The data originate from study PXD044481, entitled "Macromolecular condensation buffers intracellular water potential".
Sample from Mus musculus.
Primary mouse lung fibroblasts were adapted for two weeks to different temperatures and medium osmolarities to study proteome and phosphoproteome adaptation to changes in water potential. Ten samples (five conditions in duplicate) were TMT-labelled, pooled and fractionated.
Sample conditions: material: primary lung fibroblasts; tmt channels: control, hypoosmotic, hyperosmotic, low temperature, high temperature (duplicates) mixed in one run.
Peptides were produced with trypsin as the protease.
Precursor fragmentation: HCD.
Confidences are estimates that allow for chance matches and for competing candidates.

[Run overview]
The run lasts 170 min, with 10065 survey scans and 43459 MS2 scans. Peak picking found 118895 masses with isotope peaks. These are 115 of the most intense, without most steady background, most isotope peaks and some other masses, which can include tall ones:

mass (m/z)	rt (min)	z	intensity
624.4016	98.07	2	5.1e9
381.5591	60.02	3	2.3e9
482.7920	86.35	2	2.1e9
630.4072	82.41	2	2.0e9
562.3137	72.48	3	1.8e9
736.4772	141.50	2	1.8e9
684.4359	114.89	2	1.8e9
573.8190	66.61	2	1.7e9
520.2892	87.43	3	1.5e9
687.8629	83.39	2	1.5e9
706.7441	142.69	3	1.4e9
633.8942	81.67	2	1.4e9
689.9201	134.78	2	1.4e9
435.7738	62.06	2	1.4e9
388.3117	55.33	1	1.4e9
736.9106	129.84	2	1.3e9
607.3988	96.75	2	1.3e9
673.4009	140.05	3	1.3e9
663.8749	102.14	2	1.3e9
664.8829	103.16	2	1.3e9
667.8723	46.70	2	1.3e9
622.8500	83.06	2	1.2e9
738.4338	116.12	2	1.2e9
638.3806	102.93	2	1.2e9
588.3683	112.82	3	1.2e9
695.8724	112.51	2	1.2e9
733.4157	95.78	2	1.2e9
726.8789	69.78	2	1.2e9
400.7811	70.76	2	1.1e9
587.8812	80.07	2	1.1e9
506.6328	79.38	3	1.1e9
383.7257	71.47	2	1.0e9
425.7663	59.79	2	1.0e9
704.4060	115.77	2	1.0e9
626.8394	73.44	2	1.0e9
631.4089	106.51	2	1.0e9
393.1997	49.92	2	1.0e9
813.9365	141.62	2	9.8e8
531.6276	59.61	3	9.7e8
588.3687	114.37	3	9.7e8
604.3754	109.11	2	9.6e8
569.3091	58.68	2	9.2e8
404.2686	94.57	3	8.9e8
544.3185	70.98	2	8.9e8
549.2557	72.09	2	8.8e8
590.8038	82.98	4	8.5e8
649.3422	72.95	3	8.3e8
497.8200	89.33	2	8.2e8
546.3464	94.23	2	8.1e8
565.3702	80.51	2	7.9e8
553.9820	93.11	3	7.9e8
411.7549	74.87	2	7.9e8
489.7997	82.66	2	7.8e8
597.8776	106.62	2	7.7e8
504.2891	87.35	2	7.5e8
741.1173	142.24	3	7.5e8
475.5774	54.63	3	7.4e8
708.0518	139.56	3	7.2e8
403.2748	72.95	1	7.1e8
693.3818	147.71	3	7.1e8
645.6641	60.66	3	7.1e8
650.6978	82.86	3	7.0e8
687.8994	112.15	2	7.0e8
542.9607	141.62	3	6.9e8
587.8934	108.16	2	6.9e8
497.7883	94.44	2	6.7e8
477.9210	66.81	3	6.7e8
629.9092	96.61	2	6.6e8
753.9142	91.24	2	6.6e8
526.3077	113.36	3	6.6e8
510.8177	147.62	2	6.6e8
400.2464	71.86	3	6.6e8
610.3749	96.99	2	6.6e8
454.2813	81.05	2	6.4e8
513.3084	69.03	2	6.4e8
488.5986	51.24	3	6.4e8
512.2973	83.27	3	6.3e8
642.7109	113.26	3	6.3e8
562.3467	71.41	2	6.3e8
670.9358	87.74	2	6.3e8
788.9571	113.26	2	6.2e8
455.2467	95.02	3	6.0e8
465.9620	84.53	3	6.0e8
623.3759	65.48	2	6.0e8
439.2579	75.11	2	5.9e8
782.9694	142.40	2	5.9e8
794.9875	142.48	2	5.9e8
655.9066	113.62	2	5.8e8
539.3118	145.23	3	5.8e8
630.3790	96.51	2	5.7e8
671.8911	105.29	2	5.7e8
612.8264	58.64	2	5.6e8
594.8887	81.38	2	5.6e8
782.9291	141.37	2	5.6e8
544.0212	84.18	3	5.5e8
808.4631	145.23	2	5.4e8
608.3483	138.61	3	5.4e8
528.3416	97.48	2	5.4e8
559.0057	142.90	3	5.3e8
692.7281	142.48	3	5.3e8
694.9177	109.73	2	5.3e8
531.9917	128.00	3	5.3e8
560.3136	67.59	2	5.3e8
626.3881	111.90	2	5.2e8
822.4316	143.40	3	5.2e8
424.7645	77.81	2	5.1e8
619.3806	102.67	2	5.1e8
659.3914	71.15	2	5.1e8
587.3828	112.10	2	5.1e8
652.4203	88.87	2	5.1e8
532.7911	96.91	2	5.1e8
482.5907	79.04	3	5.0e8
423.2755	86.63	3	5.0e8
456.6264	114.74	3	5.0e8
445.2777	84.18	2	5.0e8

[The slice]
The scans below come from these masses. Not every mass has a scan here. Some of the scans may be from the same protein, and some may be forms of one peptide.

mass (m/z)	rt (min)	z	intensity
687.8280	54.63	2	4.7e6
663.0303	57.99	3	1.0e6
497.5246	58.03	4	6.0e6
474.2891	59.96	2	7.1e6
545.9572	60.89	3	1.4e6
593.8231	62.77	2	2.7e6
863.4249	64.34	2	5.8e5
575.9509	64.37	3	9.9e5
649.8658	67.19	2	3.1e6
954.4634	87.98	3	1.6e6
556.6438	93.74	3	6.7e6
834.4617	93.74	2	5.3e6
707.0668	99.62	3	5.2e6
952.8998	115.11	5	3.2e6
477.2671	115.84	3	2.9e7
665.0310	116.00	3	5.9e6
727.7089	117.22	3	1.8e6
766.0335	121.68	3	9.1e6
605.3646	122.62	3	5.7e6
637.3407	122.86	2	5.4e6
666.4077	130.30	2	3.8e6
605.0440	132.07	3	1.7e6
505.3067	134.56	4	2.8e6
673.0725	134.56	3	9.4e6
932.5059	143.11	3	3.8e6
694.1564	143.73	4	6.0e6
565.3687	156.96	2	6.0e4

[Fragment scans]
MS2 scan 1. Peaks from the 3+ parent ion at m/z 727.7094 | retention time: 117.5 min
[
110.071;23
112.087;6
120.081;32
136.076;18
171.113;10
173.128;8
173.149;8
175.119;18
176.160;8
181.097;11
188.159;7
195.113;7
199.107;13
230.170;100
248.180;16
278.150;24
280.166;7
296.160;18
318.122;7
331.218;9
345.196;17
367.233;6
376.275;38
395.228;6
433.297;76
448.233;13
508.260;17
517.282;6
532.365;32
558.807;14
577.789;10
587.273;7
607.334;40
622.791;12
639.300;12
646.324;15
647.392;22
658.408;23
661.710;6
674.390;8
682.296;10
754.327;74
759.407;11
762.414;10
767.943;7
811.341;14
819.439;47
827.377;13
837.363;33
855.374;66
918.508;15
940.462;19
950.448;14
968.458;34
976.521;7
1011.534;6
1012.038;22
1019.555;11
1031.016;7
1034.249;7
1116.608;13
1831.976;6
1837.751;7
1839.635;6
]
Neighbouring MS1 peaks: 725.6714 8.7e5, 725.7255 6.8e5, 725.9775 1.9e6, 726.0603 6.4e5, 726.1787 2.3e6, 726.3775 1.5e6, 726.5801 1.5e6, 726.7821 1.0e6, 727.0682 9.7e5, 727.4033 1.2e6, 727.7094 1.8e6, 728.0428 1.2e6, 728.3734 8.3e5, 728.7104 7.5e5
Peak identities: 136.076 is Imm-Y | 171.113 is int(PT-CO) | 181.097 is int(PT-H2O) | 195.113 is int(PP) | 199.107 is int(PT) | 230.170 is whole tag | 278.150 is int(PPT-H2O) | 296.160 is int(PPT) | 345.196 is b1 | 376.275 is y1 | 395.228 is int(PPTV) | 433.297 is y2 | 508.260 is b2 | 532.365 is y3 | 558.807 is y9++ | 607.334 is y10++ | 639.300 is b3 | 647.392 is y4 | 754.327 is b4 | 762.414 is y5 | 819.439 is y6 | 827.377 is a5 | 837.363 is b5-H2O | 855.374 is b5 | 918.508 is y7 | 940.462 is a6 | 950.448 is b6-H2O | 968.458 is b6 | 1019.555 is y8 | 1116.608 is y9
Possible identities:
1. (tmt)-DYMDTLPPTVGDDVGK(tmt) | 99%
Source protein: Cleavage and polyadenylation specificity factor subunit 6 (Cpsf6, Q6NVF9)
Likely interfering peptide: (tmt)-TGEEIFGTIGMRPNAK(tmt) (3+, m/z 727.07): 517.282 is b3 | 646.324 is b4 | 658.408 is y4 | 759.407 is b5

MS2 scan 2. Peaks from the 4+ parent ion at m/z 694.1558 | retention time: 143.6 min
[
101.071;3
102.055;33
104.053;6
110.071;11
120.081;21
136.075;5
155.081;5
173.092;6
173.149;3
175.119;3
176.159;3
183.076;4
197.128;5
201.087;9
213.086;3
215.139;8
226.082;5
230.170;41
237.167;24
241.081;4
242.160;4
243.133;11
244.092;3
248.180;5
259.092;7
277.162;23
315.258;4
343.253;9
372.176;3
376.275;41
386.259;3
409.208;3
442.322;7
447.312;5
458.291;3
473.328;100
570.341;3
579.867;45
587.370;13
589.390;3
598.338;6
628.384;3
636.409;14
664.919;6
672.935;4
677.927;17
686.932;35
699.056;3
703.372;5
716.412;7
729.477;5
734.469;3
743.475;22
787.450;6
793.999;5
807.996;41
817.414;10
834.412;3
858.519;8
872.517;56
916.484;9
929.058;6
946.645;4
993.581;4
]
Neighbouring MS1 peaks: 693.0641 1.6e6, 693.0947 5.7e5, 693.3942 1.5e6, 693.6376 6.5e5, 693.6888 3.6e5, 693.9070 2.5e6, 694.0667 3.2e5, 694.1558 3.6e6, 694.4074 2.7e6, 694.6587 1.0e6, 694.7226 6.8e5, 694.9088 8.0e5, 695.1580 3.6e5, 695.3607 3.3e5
Peak identities: 102.055 is Imm-E | 120.081 is Imm-F | 173.092 is int(EA-CO) | 183.076 is int(EA-H2O) | 197.128 is int(LT-H2O) | 201.087 is int(EA) | 213.086 is int(PD) | 215.139 is int(LT) | 226.082 is int(EN-H2O) | 230.170 is whole tag | 237.167 is y2++ | 241.081 is int(EE-H2O) | 243.133 is int(LE) | 244.092 is int(EN) | 259.092 is int(EE) | 315.258 is a1 | 343.253 is b1 | 372.176 is int(LEE) | 376.275 is y1 | 442.322 is b2 | 473.328 is y2 | 570.341 is y3-NH3 | 579.867 is b6++ | 587.370 is y3 | 589.390 is b3 | 636.409 is b7++ | 677.927 is b8-H2O++ | 686.932 is b8++ | 716.412 is y4 | 734.469 is b9-H2O++ | 743.475 is b9++ | 787.450 is y5 | 807.996 is b10++ | 872.517 is b11++ | 916.484 is y6 | 929.058 is b12++ | 946.645 is b4 | 993.581 is b13++
Possible identities:
1. (tmt)-LVFK(tmt)PDLTLEEIEAENPK(tmt) at M+1 | 99%
Source protein: Beta-1,4-galactosyltransferase 4 (B4galt4, Q9JJ04)

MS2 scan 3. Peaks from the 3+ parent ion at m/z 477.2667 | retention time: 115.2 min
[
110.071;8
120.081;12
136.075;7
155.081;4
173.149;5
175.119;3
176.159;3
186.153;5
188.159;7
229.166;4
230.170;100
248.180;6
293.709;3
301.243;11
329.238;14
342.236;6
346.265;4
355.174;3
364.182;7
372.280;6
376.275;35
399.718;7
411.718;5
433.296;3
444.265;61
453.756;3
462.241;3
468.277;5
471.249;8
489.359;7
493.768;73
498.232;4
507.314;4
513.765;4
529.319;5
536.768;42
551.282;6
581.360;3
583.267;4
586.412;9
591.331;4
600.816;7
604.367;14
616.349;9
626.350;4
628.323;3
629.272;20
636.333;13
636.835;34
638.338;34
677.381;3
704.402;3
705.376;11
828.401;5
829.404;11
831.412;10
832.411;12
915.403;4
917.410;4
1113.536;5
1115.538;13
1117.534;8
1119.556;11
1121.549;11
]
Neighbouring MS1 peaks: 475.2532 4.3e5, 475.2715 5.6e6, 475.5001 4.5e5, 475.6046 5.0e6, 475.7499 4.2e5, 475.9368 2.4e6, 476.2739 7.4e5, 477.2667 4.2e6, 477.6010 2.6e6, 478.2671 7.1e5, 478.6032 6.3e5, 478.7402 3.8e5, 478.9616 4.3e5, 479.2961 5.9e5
Peak identities: 120.081 is Imm-F | 136.075 is Imm-Y | 175.119 is y1 | 230.170 is whole tag | 301.243 is a1 | 329.238 is b1 | 411.718 is y6-NH3++ | 444.265 is b2 | 493.768 is y7++ | 551.282 is y8++ | 591.331 is b3
Possible identities:
1. (tmt)-VDFTFYPRR | 65%
Source protein: 5'-nucleotidase domain containing 2 (Nt5dc2, A0A2I3BR81), if the peptide is right

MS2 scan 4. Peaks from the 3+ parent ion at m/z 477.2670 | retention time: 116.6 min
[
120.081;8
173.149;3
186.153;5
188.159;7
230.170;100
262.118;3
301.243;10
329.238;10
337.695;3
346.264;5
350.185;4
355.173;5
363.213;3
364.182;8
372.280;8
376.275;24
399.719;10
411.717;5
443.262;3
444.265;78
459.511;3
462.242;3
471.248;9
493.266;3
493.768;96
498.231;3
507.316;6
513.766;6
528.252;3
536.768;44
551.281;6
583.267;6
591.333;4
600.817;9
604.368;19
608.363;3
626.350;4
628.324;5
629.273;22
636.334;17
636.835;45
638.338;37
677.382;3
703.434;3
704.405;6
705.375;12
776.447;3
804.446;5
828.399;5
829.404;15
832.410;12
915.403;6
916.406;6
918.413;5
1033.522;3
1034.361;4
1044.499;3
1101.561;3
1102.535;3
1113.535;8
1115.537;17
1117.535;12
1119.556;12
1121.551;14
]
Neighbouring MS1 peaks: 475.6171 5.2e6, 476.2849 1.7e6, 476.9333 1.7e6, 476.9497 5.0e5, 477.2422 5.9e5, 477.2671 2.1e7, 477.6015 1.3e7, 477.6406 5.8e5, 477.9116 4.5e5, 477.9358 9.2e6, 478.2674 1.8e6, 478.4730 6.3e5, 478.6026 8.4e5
Peak identities: 120.081 is Imm-F | 230.170 is whole tag | 301.243 is a1 | 329.238 is b1 | 411.717 is y6-NH3++ | 444.265 is b2 | 493.768 is y7++ | 551.281 is y8++ | 591.333 is b3 | 1101.561 is y8
Possible identities:
1. (tmt)-VDFTFYPRR | 35%
Source protein: 5'-nucleotidase domain containing 2 (Nt5dc2, A0A2I3BR81), if the peptide is right

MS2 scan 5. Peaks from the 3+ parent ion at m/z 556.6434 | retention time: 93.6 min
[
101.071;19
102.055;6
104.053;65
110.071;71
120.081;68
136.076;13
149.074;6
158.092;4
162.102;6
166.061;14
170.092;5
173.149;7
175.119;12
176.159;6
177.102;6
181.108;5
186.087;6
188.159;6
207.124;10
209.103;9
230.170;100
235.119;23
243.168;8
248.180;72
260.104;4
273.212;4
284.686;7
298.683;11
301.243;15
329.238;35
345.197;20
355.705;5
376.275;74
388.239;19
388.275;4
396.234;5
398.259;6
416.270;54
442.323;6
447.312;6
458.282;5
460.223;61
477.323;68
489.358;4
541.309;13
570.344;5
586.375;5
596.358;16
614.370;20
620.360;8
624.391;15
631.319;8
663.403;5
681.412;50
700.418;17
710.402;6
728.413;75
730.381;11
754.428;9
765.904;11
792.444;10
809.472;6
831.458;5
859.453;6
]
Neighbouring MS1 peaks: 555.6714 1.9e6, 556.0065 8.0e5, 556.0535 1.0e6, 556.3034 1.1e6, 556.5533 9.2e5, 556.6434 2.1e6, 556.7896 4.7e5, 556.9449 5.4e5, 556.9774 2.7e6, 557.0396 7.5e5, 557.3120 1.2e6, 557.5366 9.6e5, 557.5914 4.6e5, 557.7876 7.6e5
Peak identities: 101.071 is Imm-Q | 104.053 is Imm-M | 120.081 is Imm-F | 158.092 is int(QG-CO) | 186.087 is int(QG) | 230.170 is whole tag | 260.104 is int(MQ) | 301.243 is a1 | 329.238 is b1 | 376.275 is y1 | 388.275 is a2 | 396.234 is y5-H2O++ | 398.259 is b2-H2O | 416.270 is b2 | 477.323 is y2 | 586.375 is a4 | 596.358 is b4-H2O | 614.370 is b4 | 624.391 is y3 | 663.403 is y4-H2O | 681.412 is y4 | 700.418 is a5 | 710.402 is b5-H2O | 728.413 is b5 | 792.444 is y5-NH3 | 809.472 is y5 | 831.458 is a6 | 859.453 is b6
Possible identities:
1. (tmt)-VSPTNMQGFTK(tmt) | 99%
Source protein: Histone deacetylase 3 (Hdac3, O88895)

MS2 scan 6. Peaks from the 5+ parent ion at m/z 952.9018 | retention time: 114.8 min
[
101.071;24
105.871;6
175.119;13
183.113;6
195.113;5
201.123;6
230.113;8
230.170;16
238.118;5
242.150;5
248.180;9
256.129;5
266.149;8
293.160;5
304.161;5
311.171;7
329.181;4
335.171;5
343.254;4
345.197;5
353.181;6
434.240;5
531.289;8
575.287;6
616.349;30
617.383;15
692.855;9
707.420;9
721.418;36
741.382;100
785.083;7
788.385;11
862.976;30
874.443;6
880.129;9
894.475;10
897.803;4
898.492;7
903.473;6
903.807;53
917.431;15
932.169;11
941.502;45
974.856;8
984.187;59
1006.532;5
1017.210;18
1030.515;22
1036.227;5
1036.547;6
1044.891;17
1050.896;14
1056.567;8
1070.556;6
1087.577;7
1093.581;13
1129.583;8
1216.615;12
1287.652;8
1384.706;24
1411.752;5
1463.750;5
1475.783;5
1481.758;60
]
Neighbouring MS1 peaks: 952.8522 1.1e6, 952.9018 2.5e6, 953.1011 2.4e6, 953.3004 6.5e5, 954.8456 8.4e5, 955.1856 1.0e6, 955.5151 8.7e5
Peak identities: 101.071 is Imm-Q | 175.119 is y1 | 183.113 is int(VT-H2O) | 195.113 is int(PP) | 201.123 is int(VT) | 230.113 is int(TQ) | 230.170 is whole tag | 238.118 is int(PAS-H2O) | 242.150 is int(IQ) | 256.129 is int(PAS) | 266.149 is y4++ | 304.161 is y2 | 311.171 is int(QVT-H2O) | 329.181 is int(QVT) | 345.197 is b1 | 353.181 is int(PPAS) | 531.289 is y4 | 575.287 is b3 | 616.349 is b7++ | 692.855 is y12++ | 721.418 is b9++ | 741.382 is y13++ | 785.083 is b18+++ | 788.385 is y6 | 862.976 is b12++ | 874.443 is b6 | 880.129 is b21+++ | 898.492 is b13++ | 903.807 is b22+++ | 917.431 is y7 | 941.502 is b23+++ | 984.187 is b24+++ | 1006.532 is b15++ | 1017.210 is b25+++ | 1030.515 is y8 | 1050.896 is b26+++ | 1070.556 is b16++ | 1093.581 is b27+++ | 1129.583 is y9 | 1216.615 is y10 | 1287.652 is y11 | 1384.706 is y12 | 1411.752 is b23++ | 1463.750 is y13-H2O | 1475.783 is b24++ | 1481.758 is y13
Possible identities:
1. (tmt)-DTELGEK(tmt)PLPADASEQGRPSTAIQVTQPPASVLEQEQVER at M+1 | 98%
Source protein: Microtubule-associated protein 1A (Map1a, Q9QYR6)

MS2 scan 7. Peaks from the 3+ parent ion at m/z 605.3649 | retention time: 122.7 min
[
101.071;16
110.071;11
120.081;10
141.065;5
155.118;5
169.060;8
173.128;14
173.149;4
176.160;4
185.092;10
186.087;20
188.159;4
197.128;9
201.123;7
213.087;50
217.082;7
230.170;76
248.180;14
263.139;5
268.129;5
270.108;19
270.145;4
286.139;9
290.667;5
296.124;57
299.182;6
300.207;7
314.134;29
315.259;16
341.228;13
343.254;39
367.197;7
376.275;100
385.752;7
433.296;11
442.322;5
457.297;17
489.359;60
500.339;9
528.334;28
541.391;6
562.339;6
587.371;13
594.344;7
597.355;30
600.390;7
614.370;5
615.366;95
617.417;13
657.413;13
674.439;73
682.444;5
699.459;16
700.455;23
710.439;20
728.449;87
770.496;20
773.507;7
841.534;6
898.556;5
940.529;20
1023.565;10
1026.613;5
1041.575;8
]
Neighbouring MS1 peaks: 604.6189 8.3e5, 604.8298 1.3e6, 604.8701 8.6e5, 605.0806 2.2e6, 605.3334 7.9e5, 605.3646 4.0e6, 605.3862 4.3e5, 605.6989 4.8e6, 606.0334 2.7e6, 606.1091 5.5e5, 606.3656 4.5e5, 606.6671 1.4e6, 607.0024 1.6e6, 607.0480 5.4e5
Peak identities: 101.071 is Imm-Q | 173.128 is int(SL-CO) | 185.092 is int(PD-CO) | 186.087 is int(NA) | 201.123 is int(SL) | 213.087 is int(PD) | 217.082 is int(DT) | 230.170 is whole tag | 296.124 is int(PDT-H2O) | 314.134 is int(PDT) | 315.259 is a1 | 343.254 is b1 | 376.275 is y1 | 457.297 is b2 | 489.359 is y2 | 500.339 is a3 | 528.334 is b3 | 587.371 is a4 | 597.355 is b4-H2O | 600.390 is y3-NH3 | 615.366 is b4 | 617.417 is y3 | 657.413 is y4-NH3 | 674.439 is y4 | 700.455 is a5 | 710.439 is b5-H2O | 728.449 is b5 | 773.507 is y5 | 940.529 is b7 | 1023.565 is b8-H2O | 1041.575 is b8
Possible identities:
1. (tmt)-LNASLPDTVGQLK(tmt) | 99%
Source protein: Ubiquitin domain-containing protein 1 (Ubtd1, Q91WB7)

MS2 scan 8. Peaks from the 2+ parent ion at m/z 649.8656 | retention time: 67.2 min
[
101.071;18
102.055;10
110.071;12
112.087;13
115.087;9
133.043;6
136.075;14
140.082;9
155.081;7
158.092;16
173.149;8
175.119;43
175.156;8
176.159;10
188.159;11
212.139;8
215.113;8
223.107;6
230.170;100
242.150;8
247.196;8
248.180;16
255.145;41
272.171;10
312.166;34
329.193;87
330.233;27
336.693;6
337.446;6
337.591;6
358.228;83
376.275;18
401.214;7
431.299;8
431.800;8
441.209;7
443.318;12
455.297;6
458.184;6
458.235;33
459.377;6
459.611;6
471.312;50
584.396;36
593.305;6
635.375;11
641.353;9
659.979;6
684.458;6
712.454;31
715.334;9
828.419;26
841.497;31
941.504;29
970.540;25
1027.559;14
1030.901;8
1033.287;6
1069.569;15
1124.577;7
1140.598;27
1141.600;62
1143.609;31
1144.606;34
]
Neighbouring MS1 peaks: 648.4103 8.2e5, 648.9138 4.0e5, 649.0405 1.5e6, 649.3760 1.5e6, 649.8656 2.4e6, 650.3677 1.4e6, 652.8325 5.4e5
Peak identities: 101.071 is Imm-Q | 102.055 is Imm-E | 112.087 is Imm-R-NH3 | 155.081 is int(GP) | 158.092 is y1-NH3 | 175.119 is y1 | 230.170 is whole tag | 242.150 is int(LQ) | 255.145 is y2-NH3 | 272.171 is y2 | 312.166 is y3-NH3 | 329.193 is y3 | 330.233 is a1 | 358.228 is b1 | 441.209 is y4-NH3 | 443.318 is a2 | 458.235 is y4 | 471.312 is b2 | 584.396 is b3 | 641.353 is precursor-NH3++ | 684.458 is a4 | 712.454 is b4 | 715.334 is y6 | 828.419 is y7 | 841.497 is b5 | 941.504 is y8 | 970.540 is b6 | 1027.559 is b7
Possible identities:
1. (tmt)-QILQEEGPR | 99%
Source protein: Mitochondrial thiamine pyrophosphate carrier (Slc25a19, Q9DAM5)

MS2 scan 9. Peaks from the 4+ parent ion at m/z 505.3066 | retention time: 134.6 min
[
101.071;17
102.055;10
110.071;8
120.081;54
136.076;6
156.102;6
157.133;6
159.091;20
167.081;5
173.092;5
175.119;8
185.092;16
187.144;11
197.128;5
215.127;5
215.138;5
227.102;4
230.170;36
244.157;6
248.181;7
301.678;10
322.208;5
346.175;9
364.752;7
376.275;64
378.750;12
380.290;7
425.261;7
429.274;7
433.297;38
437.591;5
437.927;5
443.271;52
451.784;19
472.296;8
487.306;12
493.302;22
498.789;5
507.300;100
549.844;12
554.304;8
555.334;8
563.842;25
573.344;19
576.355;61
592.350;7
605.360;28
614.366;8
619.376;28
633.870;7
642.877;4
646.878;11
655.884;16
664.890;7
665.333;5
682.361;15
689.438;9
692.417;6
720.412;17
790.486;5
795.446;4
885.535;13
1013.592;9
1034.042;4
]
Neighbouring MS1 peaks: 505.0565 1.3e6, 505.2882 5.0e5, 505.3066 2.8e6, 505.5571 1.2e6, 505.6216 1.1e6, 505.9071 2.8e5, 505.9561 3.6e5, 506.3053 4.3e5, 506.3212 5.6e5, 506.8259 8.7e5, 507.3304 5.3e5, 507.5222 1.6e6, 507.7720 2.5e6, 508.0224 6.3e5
Peak identities: 101.071 is Imm-Q | 102.055 is Imm-E | 187.144 is int(LT-CO) | 197.128 is int(LT-H2O) | 215.138 is int(LT) | 230.170 is whole tag | 244.157 is y2-H2O++ | 322.208 is b4++ | 376.275 is y1 | 378.750 is b5++ | 429.274 is int(LTTL) | 443.271 is b6++ | 487.306 is y2-H2O | 498.789 is b7-NH3++ | 507.300 is b7++ | 555.334 is b8-NH3++ | 563.842 is b8++ | 576.355 is y3 | 605.360 is b9-H2O++ | 614.366 is b9++ | 655.884 is b10-H2O++ | 664.890 is b10++ | 689.438 is y4 | 790.486 is y5 | 885.535 is b6 | 1013.592 is b7
Possible identities:
1. (tmt)-RGLSIEQLTTLAEK(tmt) at M+1 | 99%
Source protein: Signal transducer and activator of transcription 3 (Stat3, P42227)

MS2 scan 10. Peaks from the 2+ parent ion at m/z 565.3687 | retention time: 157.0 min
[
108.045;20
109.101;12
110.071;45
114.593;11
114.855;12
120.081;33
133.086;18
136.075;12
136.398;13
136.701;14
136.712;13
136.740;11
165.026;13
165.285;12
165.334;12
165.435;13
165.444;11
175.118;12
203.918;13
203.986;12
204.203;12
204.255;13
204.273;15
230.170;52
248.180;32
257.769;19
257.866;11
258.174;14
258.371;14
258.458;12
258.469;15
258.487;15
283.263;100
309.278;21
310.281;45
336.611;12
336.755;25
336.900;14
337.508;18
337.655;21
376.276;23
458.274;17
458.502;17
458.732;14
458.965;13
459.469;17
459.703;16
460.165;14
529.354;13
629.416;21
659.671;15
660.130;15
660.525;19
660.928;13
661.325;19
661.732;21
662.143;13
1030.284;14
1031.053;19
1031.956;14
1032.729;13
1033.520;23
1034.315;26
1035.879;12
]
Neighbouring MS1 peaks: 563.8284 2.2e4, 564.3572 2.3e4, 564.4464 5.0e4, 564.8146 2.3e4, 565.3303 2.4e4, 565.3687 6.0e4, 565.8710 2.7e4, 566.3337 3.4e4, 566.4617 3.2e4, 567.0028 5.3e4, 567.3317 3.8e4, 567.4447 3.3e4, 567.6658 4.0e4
Peak identities: none
Possible identities: no peptide assigned

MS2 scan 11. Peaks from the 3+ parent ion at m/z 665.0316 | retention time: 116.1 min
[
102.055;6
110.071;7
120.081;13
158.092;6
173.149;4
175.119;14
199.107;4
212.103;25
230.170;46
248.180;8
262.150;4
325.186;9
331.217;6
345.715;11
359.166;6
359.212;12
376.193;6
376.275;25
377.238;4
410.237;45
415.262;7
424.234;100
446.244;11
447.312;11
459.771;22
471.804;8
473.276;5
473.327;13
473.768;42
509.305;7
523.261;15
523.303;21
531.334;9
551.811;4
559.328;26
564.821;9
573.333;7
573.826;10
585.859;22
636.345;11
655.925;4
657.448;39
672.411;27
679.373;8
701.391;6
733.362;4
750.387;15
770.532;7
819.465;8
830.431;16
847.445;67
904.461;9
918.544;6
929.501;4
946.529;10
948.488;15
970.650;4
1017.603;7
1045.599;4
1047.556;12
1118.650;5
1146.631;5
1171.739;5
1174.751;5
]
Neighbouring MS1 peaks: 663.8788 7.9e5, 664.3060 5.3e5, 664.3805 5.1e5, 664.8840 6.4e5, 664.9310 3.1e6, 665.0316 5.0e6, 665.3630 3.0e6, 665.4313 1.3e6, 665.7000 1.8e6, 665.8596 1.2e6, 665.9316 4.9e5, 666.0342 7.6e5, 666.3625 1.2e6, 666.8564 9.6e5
Peak identities: 102.055 is Imm-E | 120.081 is Imm-F | 158.092 is y1-NH3 | 175.119 is y1 | 199.107 is int(TP) | 212.103 is int(PN) | 230.170 is whole tag | 262.150 is y2 | 325.186 is int(PNI) | 359.166 is y3-NH3 | 376.193 is y3 | 424.234 is b5++ | 473.768 is b6++ | 523.261 is y4 | 523.303 is b7++ | 564.821 is b8-H2O++ | 573.333 is b3-NH3 | 573.826 is b8++ | 636.345 is y5 | 679.373 is b10++ | 701.391 is b4-NH3 | 733.362 is y6-NH3 | 750.387 is y6 | 830.431 is b5-NH3 | 847.445 is y7 | 929.501 is b6-NH3 | 946.529 is b6 | 948.488 is y8 | 1017.603 is a7 | 1045.599 is b7 | 1047.556 is y9
Possible identities:
1. (tmt)-RGFQEVVTPNIFNSR | 99%
Source protein: Threonine--tRNA ligase 1, cytoplasmic (Tars1, Q9D0R2)
Likely interfering peptide: (tmt)-ESLLPIAK(tmt) (2+, m/z 664.93): 376.275 is y1 | 446.244 is b2 | 447.312 is y2 | 559.328 is b3 | 657.448 is y4 | 672.411 is b4 | 770.532 is y5 | 970.650 is y7

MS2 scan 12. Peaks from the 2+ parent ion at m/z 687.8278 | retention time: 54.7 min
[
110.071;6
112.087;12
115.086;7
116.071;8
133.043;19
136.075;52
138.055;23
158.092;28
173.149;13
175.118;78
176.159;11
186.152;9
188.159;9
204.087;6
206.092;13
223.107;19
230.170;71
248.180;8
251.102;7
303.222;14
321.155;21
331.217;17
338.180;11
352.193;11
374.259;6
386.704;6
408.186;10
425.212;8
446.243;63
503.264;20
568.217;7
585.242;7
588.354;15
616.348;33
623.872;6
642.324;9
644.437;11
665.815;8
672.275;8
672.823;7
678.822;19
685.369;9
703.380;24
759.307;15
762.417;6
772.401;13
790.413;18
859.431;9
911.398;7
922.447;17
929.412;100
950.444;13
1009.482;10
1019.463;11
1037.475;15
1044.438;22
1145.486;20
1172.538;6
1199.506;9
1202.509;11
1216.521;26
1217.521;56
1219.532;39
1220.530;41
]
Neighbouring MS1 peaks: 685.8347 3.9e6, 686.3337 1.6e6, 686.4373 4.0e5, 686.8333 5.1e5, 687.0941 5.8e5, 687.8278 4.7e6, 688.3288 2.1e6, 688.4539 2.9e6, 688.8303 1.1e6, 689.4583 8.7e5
Peak identities: 112.087 is Imm-R-NH3 | 133.043 is Imm-C(cam) | 136.075 is Imm-Y | 158.092 is y1-NH3 | 175.118 is y1 | 223.107 is int(SY-CO) | 230.170 is whole tag | 251.102 is int(SY) | 303.222 is a1 | 321.155 is y2-NH3 | 331.217 is b1 | 338.180 is y2 | 408.186 is y3-NH3 | 425.212 is y3 | 446.243 is b2 | 503.264 is b3 | 568.217 is y4-NH3 | 585.242 is y4 | 588.354 is a4 | 616.348 is b4 | 672.275 is y5 | 678.822 is precursor-H2O++ | 685.369 is b5-H2O | 703.380 is b5 | 759.307 is y6 | 762.417 is a6 | 772.401 is b6-H2O | 790.413 is b6 | 911.398 is y8-H2O | 922.447 is a7 | 929.412 is y8 | 950.444 is b7 | 1009.482 is a8 | 1019.463 is b8-H2O | 1037.475 is b8 | 1044.438 is y9
Possible identities:
1. (tmt)-TDGLSSC(cam)SYR | 99%
Source protein: Beta-1,4-galactosyltransferase 4 (B4galt4, Q9JJ04)

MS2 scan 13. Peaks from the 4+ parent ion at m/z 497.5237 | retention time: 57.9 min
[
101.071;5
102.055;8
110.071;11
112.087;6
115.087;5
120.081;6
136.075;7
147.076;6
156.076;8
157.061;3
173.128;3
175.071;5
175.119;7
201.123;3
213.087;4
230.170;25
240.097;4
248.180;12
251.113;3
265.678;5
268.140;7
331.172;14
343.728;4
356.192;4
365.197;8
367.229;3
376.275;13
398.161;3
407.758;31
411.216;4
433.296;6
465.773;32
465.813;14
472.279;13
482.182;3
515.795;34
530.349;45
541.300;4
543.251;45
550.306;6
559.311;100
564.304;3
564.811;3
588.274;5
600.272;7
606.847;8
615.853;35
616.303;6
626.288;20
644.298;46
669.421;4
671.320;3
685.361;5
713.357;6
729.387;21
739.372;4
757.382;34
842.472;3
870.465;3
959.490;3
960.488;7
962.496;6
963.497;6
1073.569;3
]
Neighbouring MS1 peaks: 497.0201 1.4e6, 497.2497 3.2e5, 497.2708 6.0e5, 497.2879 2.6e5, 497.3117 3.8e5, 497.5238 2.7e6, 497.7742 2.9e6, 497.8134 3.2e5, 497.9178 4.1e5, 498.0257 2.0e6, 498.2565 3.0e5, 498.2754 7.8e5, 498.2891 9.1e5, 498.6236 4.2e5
Peak identities: 101.071 is Imm-Q | 102.055 is Imm-E | 112.087 is Imm-R-NH3 | 147.076 is a2 | 157.061 is b2-H2O | 173.128 is int(LS-CO) | 175.071 is b2 | 201.123 is int(LS) | 213.087 is int(PD) | 230.170 is whole tag | 265.678 is y3++ | 331.172 is b3 | 343.728 is y4++ | 376.275 is y1 | 407.758 is y5++ | 433.296 is y2 | 472.279 is y6++ | 515.795 is y7++ | 530.349 is y3 | 543.251 is b5 | 550.306 is y8-H2O++ | 559.311 is y8++ | 606.847 is y9-H2O++ | 615.853 is y9++ | 616.303 is a6 | 626.288 is b6-H2O | 644.298 is b6 | 669.421 is y4-NH3 | 729.387 is a7 | 739.372 is b7-H2O | 757.382 is b7 | 842.472 is a8 | 870.465 is b8
Possible identities:
1. SSRPDTLLSSEQRPGK(tmt) | 99%
Source protein: Microtubule-associated protein 1A (Map1a, Q9QYR6)

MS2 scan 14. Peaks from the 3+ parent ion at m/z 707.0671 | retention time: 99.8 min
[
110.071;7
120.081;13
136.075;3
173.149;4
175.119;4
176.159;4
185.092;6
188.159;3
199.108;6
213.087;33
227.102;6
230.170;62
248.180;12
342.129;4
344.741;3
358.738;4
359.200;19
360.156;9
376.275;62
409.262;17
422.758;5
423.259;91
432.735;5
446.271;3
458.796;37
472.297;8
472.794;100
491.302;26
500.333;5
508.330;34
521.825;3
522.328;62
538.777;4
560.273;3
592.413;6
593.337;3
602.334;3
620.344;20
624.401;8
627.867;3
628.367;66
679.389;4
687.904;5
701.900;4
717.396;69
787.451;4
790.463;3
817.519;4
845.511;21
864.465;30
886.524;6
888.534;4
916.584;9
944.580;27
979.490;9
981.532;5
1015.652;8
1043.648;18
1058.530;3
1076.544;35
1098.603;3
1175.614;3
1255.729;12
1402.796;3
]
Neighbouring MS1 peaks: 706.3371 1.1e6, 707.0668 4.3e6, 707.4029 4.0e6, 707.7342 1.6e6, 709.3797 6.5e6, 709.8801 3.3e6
Peak identities: 120.081 is Imm-F | 185.092 is int(PD-CO) | 199.108 is int(PE-CO) | 213.087 is int(PD) | 227.102 is int(PE) | 230.170 is whole tag | 342.129 is int(PED) | 358.738 is b2++ | 359.200 is y4++ | 360.156 is int(PDF) | 376.275 is y1 | 423.259 is b3++ | 432.735 is y5++ | 472.794 is b4++ | 491.302 is y2 | 522.328 is b5++ | 538.777 is y7++ | 602.334 is y3-H2O | 620.344 is y3 | 628.367 is b7++ | 701.900 is b8++ | 717.396 is y4 | 817.519 is a3 | 845.511 is b3 | 864.465 is y5 | 916.584 is a4 | 944.580 is b4 | 979.490 is y6 | 1015.652 is a5 | 1043.648 is b5 | 1058.530 is y7-H2O | 1076.544 is y7 | 1175.614 is y8 | 1255.729 is b7 | 1402.796 is b8
Possible identities:
1. (tmt)-EK(tmt)EVVPDFPEDK(tmt) | 99%
Source protein: Microtubule-associated protein 1A (Map1a, Q9QYR6)

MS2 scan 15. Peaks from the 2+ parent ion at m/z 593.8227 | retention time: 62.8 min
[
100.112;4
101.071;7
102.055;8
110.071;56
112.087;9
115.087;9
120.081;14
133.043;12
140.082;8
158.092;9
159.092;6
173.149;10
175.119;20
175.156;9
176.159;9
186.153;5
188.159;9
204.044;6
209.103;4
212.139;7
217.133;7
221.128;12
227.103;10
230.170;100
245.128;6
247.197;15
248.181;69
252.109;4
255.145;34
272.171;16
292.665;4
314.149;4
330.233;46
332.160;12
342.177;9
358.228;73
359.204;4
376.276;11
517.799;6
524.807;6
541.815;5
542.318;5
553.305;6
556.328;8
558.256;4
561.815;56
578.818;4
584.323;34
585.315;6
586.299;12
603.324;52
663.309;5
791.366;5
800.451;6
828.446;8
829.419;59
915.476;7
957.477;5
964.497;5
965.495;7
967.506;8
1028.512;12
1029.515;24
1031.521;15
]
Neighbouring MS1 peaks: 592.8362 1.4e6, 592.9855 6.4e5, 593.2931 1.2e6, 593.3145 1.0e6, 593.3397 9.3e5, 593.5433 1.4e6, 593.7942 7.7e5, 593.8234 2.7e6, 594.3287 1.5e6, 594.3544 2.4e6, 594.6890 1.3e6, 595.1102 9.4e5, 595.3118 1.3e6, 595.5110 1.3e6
Peak identities: 101.071 is Imm-Q | 102.055 is Imm-E | 112.087 is Imm-R-NH3 | 120.081 is Imm-F | 158.092 is y1-NH3 | 175.119 is y1 | 227.103 is int(PE) | 230.170 is whole tag | 245.128 is y4-NH3++ | 255.145 is y2-NH3 | 272.171 is y2 | 314.149 is int(PFS-H2O) | 330.233 is a1 | 332.160 is int(PFS) | 342.177 is y3-NH3 | 358.228 is b1 | 359.204 is y3 | 556.328 is a3 | 558.256 is int(PEPFS) | 584.323 is b3 | 585.315 is precursor-NH3++ | 586.299 is y5-NH3 | 603.324 is y5 | 800.451 is a5 | 828.446 is b5 | 829.419 is y7 | 915.476 is b6
Possible identities:
1. (tmt)-QPEPFSPR | 95%
Source protein: Lysosomal-trafficking regulator (Lyst, P97412)

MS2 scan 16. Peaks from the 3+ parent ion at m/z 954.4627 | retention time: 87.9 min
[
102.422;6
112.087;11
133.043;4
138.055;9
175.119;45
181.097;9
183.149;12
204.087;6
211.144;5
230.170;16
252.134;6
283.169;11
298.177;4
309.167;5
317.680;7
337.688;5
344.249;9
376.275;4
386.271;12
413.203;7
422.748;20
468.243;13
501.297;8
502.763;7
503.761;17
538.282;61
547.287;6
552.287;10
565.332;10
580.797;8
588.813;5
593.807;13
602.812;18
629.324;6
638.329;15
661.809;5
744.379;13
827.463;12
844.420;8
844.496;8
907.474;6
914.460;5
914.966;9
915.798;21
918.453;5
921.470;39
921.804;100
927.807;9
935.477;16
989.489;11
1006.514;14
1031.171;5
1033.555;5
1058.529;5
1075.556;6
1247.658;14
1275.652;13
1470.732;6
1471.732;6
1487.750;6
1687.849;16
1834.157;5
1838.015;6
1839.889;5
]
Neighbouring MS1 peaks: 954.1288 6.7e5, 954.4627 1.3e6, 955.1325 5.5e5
Peak identities: none
Possible identities: unassigned

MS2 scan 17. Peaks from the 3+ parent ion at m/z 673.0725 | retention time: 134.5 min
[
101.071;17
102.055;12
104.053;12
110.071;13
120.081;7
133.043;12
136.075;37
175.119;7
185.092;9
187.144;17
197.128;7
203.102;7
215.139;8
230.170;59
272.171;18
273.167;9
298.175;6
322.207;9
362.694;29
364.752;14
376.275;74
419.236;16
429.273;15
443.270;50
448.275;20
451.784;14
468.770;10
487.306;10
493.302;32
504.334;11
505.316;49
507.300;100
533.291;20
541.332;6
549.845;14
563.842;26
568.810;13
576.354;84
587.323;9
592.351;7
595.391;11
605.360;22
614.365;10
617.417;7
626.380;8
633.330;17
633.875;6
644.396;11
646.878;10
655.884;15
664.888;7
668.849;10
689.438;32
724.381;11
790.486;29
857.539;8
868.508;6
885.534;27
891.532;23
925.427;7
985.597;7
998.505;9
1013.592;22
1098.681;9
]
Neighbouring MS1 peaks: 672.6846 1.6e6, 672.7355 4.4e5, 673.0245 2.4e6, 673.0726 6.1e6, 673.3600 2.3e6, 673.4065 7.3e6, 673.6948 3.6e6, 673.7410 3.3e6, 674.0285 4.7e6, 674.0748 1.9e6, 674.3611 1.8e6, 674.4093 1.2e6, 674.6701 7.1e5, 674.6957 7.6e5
Peak identities: 101.071 is Imm-Q | 102.055 is Imm-E | 185.092 is int(TT-H2O) | 187.144 is int(LT-CO) | 197.128 is int(LT-H2O) | 203.102 is int(TT) | 215.139 is int(LT) | 230.170 is whole tag | 322.207 is b4++ | 376.275 is y1 | 429.273 is int(LTTL) | 443.270 is b6++ | 487.306 is y2-H2O | 505.316 is y2 | 507.300 is b7++ | 563.842 is b8++ | 576.354 is y3 | 605.360 is b9-H2O++ | 614.365 is b9++ | 626.380 is b4-NH3 | 655.884 is b10-H2O++ | 664.888 is b10++ | 689.438 is y4 | 790.486 is y5 | 857.539 is a6 | 868.508 is b6-NH3 | 885.534 is b6 | 891.532 is y6 | 985.597 is a7 | 1013.592 is b7
Possible identities:
1. (tmt)-RGLSIEQLTTLAEK(tmt) | 99%
Source protein: Signal transducer and activator of transcription 3 (Stat3, P42227)

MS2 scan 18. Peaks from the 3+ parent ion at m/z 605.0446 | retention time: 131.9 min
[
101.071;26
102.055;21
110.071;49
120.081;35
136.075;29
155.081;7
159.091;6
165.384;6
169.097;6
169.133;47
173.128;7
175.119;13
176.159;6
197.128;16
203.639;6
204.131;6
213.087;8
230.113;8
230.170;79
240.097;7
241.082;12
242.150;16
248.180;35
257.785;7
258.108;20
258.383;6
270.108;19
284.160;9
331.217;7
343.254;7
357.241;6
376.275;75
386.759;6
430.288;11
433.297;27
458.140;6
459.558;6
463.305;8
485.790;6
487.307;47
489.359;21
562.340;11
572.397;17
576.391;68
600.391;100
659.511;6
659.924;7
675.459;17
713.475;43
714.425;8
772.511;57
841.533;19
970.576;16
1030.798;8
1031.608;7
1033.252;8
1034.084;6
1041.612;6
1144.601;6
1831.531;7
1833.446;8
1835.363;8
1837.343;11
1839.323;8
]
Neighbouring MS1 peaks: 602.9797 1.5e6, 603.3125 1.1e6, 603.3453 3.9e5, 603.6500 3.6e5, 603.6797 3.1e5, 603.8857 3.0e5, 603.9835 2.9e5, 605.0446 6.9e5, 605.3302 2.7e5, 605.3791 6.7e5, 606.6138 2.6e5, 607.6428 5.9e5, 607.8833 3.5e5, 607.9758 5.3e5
Peak identities: 101.071 is Imm-Q | 102.055 is Imm-E | 169.097 is int(AP) | 169.133 is int(PV-CO) | 197.128 is int(PV) | 230.113 is int(QE-CO) | 230.170 is whole tag | 240.097 is int(QE-H2O) | 242.150 is int(LQ) | 258.108 is int(QE) | 284.160 is int(PVS) | 331.217 is b1 | 376.275 is y1 | 386.759 is y5++ | 430.288 is b2 | 487.307 is b3 | 489.359 is y2 | 572.397 is a4 | 576.391 is y3 | 600.391 is b4 | 675.459 is y4 | 713.475 is b5 | 772.511 is y5 | 841.533 is b6 | 970.576 is b7 | 1041.612 is b8
Possible identities:
1. (tmt)-TVGILQEAPVSLK(tmt) | 99%
Source protein: BLOC-2 complex member HPS6 (Hps6, Q8BLY7)

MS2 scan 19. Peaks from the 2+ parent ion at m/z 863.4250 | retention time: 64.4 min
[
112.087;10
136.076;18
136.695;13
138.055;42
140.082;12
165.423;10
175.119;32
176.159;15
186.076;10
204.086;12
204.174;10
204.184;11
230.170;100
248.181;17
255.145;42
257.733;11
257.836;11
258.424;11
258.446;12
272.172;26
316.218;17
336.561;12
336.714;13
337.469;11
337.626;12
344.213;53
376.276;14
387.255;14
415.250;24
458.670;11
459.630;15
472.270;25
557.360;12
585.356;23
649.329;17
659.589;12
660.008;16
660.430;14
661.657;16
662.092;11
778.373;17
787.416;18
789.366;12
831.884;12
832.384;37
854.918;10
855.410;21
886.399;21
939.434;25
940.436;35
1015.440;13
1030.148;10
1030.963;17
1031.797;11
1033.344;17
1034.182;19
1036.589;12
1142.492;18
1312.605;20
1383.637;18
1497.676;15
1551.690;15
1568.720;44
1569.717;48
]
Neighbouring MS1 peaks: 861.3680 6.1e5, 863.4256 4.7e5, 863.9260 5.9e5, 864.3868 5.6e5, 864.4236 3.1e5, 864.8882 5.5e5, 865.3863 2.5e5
Peak identities: 112.087 is Imm-R-NH3 | 136.076 is Imm-Y | 175.119 is y1 | 230.170 is whole tag | 255.145 is y2-NH3 | 272.172 is y2 | 316.218 is a1 | 344.213 is b1 | 387.255 is a2 | 415.250 is b2 | 472.270 is b3 | 557.360 is a4 | 585.356 is b4 | 787.416 is b6 | 854.918 is precursor-NH3++ | 939.434 is y8
Possible identities:
1. (tmt)-NAGISDC(cam)TATAYPR | 99%
Source protein: Cell migration-inducing and hyaluronan-binding protein (Cemip, Q8BI06)

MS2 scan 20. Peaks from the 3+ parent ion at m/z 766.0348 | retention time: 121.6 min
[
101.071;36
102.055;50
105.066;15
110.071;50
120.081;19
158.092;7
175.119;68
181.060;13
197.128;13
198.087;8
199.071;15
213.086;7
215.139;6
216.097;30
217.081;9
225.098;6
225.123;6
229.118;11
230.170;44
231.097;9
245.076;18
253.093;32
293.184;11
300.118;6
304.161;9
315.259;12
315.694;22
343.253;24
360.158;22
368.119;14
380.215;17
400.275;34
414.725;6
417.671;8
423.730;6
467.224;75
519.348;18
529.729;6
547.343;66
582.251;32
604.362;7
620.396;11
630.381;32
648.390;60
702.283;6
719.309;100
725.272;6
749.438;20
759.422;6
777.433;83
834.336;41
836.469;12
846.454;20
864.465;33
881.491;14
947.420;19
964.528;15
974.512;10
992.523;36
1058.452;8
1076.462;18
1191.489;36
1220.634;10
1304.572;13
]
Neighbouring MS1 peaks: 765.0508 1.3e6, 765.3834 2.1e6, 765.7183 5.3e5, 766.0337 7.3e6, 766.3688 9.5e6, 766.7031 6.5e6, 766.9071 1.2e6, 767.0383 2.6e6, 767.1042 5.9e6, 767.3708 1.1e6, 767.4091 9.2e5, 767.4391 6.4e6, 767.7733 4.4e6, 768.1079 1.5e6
Peak identities: 101.071 is Imm-Q | 102.055 is Imm-E | 110.071 is Imm-H | 120.081 is Imm-F | 158.092 is y1-NH3 | 175.119 is y1 | 198.087 is int(SQ-H2O) | 199.071 is int(ES-H2O) | 213.086 is int(TE-H2O) | 216.097 is int(SQ) | 217.081 is int(ES) | 225.098 is int(DH-CO) | 229.118 is int(ID) | 230.170 is whole tag | 231.097 is int(TE) | 245.076 is int(DE) | 253.093 is int(DH) | 304.161 is y2 | 315.259 is a1 | 343.253 is b1 | 360.158 is y5++ | 368.119 is int(DHD) | 400.275 is b2 | 417.671 is y6++ | 467.224 is y3 | 519.348 is a3 | 529.729 is y8-H2O++ | 547.343 is b3 | 582.251 is y4 | 620.396 is a4 | 630.381 is b4-H2O | 648.390 is b4 | 702.283 is y5-NH3 | 719.309 is y5 | 749.438 is a5 | 759.422 is b5-H2O | 777.433 is b5 | 834.336 is y6 | 836.469 is a6 | 846.454 is b6-H2O | 864.465 is b6 | 947.420 is y7 | 964.528 is a7 | 974.512 is b7-H2O | 992.523 is b7 | 1058.452 is y8-H2O | 1076.462 is y8 | 1191.489 is y9 | 1220.634 is b9 | 1304.572 is y10
Possible identities:
1. (tmt)-LGFTESQIDEIDHDYER | 99%
Source protein: Receptor-interacting serine/threonine-protein kinase 1 (Ripk1, Q60855)

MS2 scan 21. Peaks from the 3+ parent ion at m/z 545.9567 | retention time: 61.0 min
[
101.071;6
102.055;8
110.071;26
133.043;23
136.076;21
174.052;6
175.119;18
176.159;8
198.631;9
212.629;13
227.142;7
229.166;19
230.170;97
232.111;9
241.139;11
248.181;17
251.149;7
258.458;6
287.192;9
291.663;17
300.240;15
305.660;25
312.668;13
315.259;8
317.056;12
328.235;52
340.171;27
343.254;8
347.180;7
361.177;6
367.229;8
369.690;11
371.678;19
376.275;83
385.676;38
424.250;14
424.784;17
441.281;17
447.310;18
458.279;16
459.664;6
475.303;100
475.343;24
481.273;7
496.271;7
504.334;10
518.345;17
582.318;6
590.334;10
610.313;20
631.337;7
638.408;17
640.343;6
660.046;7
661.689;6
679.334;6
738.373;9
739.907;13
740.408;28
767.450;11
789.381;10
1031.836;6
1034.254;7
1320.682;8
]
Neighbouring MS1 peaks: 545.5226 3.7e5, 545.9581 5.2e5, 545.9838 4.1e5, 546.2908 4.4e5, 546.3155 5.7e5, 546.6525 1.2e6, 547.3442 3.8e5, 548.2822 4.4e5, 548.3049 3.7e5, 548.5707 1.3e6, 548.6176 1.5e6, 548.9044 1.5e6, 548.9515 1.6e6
Peak identities: 102.055 is Imm-E | 110.071 is Imm-H | 133.043 is Imm-C(cam) | 136.076 is Imm-Y | 212.629 is b2++ | 230.170 is whole tag | 241.139 is b3++ | 287.192 is b1 | 305.660 is b4++ | 376.275 is y1 | 385.676 is b5++ | 424.250 is b2 | 475.343 is y2 | 481.273 is b3 | 582.318 is a4 | 610.313 is b4 | 638.408 is y3 | 767.450 is y4
Possible identities:
1. (tmt)-GHGEC(cam)VEYVK(tmt) | 99%
Source protein: Histone deacetylase 3 (Hdac3, O88895)

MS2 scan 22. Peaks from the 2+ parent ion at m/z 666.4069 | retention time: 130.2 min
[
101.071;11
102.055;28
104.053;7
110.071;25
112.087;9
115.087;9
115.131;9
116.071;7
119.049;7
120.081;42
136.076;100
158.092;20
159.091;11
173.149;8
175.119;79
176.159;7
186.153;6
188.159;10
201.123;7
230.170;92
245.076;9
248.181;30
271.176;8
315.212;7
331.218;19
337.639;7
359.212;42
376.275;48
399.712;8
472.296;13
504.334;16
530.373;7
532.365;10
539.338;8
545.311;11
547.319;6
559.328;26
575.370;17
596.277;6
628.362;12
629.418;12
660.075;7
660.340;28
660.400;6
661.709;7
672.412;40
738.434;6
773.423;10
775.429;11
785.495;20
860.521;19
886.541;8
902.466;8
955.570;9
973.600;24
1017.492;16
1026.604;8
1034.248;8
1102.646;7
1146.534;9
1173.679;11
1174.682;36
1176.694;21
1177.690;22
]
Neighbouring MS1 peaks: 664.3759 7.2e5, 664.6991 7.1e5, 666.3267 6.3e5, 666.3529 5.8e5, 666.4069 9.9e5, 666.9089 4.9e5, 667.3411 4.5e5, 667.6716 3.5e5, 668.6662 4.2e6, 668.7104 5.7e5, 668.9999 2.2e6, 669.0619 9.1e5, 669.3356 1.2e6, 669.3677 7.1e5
Peak identities: 102.055 is Imm-E | 112.087 is Imm-R-NH3 | 158.092 is y1-NH3 | 175.119 is y1 | 230.170 is whole tag | 271.176 is y2-NH3 | 331.218 is a1 | 359.212 is b1 | 472.296 is b2 | 547.319 is y5 | 559.328 is b3 | 660.400 is y6 | 672.412 is b4 | 785.495 is b5 | 860.521 is y8 | 886.541 is b6 | 955.570 is b7-H2O | 973.600 is y9 | 1026.604 is b8-H2O
Possible identities:
1. (tmt)-EISIITSALR | 99%
Source protein: Integrator complex subunit 10 (Ints10, Q8K2A7)

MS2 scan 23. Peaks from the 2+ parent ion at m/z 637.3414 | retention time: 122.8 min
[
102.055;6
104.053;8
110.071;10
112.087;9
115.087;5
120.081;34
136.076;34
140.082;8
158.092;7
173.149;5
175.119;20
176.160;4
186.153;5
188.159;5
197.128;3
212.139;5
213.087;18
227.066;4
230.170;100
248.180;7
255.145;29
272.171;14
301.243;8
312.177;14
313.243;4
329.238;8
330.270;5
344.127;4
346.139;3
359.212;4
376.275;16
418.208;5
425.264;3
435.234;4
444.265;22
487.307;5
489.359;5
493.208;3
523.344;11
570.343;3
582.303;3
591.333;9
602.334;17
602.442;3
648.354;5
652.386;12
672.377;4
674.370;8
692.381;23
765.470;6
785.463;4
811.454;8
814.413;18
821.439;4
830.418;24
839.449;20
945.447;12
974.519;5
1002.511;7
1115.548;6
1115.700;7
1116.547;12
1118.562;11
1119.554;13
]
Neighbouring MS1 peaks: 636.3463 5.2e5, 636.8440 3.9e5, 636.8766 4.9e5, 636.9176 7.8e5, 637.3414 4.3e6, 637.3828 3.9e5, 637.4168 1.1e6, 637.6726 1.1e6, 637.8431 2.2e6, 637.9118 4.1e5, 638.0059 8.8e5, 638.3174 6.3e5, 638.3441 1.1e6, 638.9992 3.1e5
Peak identities: 112.087 is Imm-R-NH3 | 120.081 is Imm-F | 136.076 is Imm-Y | 158.092 is y1-NH3 | 175.119 is y1 | 230.170 is whole tag | 255.145 is y2-NH3 | 272.171 is y2 | 301.243 is a1 | 329.238 is b1 | 418.208 is y3-NH3 | 435.234 is y3 | 444.265 is b2 | 582.303 is y4 | 591.333 is b3 | 674.370 is b4-H2O | 692.381 is b4 | 811.454 is a5 | 821.439 is b5-H2O | 830.418 is y6 | 839.449 is b5 | 945.447 is y7 | 974.519 is a6 | 1002.511 is b6
Possible identities:
1. (tmt)-VDFTFYPR | 99%
Source protein: 5'-nucleotidase domain containing 2 (Nt5dc2, A0A2I3BR81)

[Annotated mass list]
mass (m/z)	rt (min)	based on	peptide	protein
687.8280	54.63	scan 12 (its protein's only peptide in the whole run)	(tmt)-TDGLSSC(cam)SYR	B4galt4 (rests on one peptide)
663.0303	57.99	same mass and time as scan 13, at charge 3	SSRPDTLLSSEQRPGK(tmt)	Map1a
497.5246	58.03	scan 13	SSRPDTLLSSEQRPGK(tmt)	Map1a
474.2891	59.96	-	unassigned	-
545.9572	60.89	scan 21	(tmt)-GHGEC(cam)VEYVK(tmt)	Hdac3
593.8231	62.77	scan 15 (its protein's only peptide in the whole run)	(tmt)-QPEPFSPR	Lyst (rests on one peptide)
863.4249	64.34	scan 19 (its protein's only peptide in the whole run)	(tmt)-NAGISDC(cam)TATAYPR	Cemip (rests on one peptide)
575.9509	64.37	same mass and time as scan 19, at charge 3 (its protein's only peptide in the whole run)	(tmt)-NAGISDC(cam)TATAYPR	Cemip (rests on one peptide)
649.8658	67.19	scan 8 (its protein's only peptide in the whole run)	(tmt)-QILQEEGPR	Slc25a19 (rests on one peptide)
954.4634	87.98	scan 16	unassigned	-
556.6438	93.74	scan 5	(tmt)-VSPTNMQGFTK(tmt)	Hdac3
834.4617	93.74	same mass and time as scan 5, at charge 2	(tmt)-VSPTNMQGFTK(tmt)	Hdac3
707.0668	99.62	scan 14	(tmt)-EK(tmt)EVVPDFPEDK(tmt)	Map1a
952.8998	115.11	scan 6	(tmt)-DTELGEK(tmt)PLPADASEQGRPSTAIQVTQPPASVLEQEQVER at M+1	Map1a
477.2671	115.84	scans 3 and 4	(tmt)-VDFTFYPRR (uncertain)	Nt5dc2, if the peptide is right
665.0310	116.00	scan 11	(tmt)-RGFQEVVTPNIFNSR	Tars1
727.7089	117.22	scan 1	(tmt)-DYMDTLPPTVGDDVGK(tmt)	Cpsf6
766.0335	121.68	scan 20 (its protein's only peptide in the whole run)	(tmt)-LGFTESQIDEIDHDYER	Ripk1 (rests on one peptide)
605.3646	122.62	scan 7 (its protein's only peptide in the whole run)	(tmt)-LNASLPDTVGQLK(tmt)	Ubtd1 (rests on one peptide)
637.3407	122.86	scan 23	(tmt)-VDFTFYPR	Nt5dc2
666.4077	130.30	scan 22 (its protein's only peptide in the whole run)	(tmt)-EISIITSALR	Ints10 (rests on one peptide)
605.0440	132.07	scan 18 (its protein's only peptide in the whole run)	(tmt)-TVGILQEAPVSLK(tmt)	Hps6 (rests on one peptide)
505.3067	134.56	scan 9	(tmt)-RGLSIEQLTTLAEK(tmt) at M+1	Stat3
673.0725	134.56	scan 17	(tmt)-RGLSIEQLTTLAEK(tmt)	Stat3
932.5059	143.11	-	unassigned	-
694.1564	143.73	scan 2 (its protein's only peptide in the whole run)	(tmt)-LVFK(tmt)PDLTLEEIEAENPK(tmt) at M+1	B4galt4 (rests on one peptide)
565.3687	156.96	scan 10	unassigned	-

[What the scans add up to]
- Scans 2 and 12: 2 peptides of Beta-1,4-galactosyltransferase 4 (B4galt4, Q9JJ04). These scans cover residues 90-107 and 314-323 of its 344 residues.
- Scans 5 and 21: 2 peptides of Histone deacetylase 3 (Hdac3, O88895). These scans cover residues 73-83 and 275-284 of its 428 residues.
- Scans 6, 13 and 14: 3 peptides of Microtubule-associated protein 1A (Map1a, Q9QYR6). These scans cover residues 551-602 and 2378-2393 of its 2776 residues.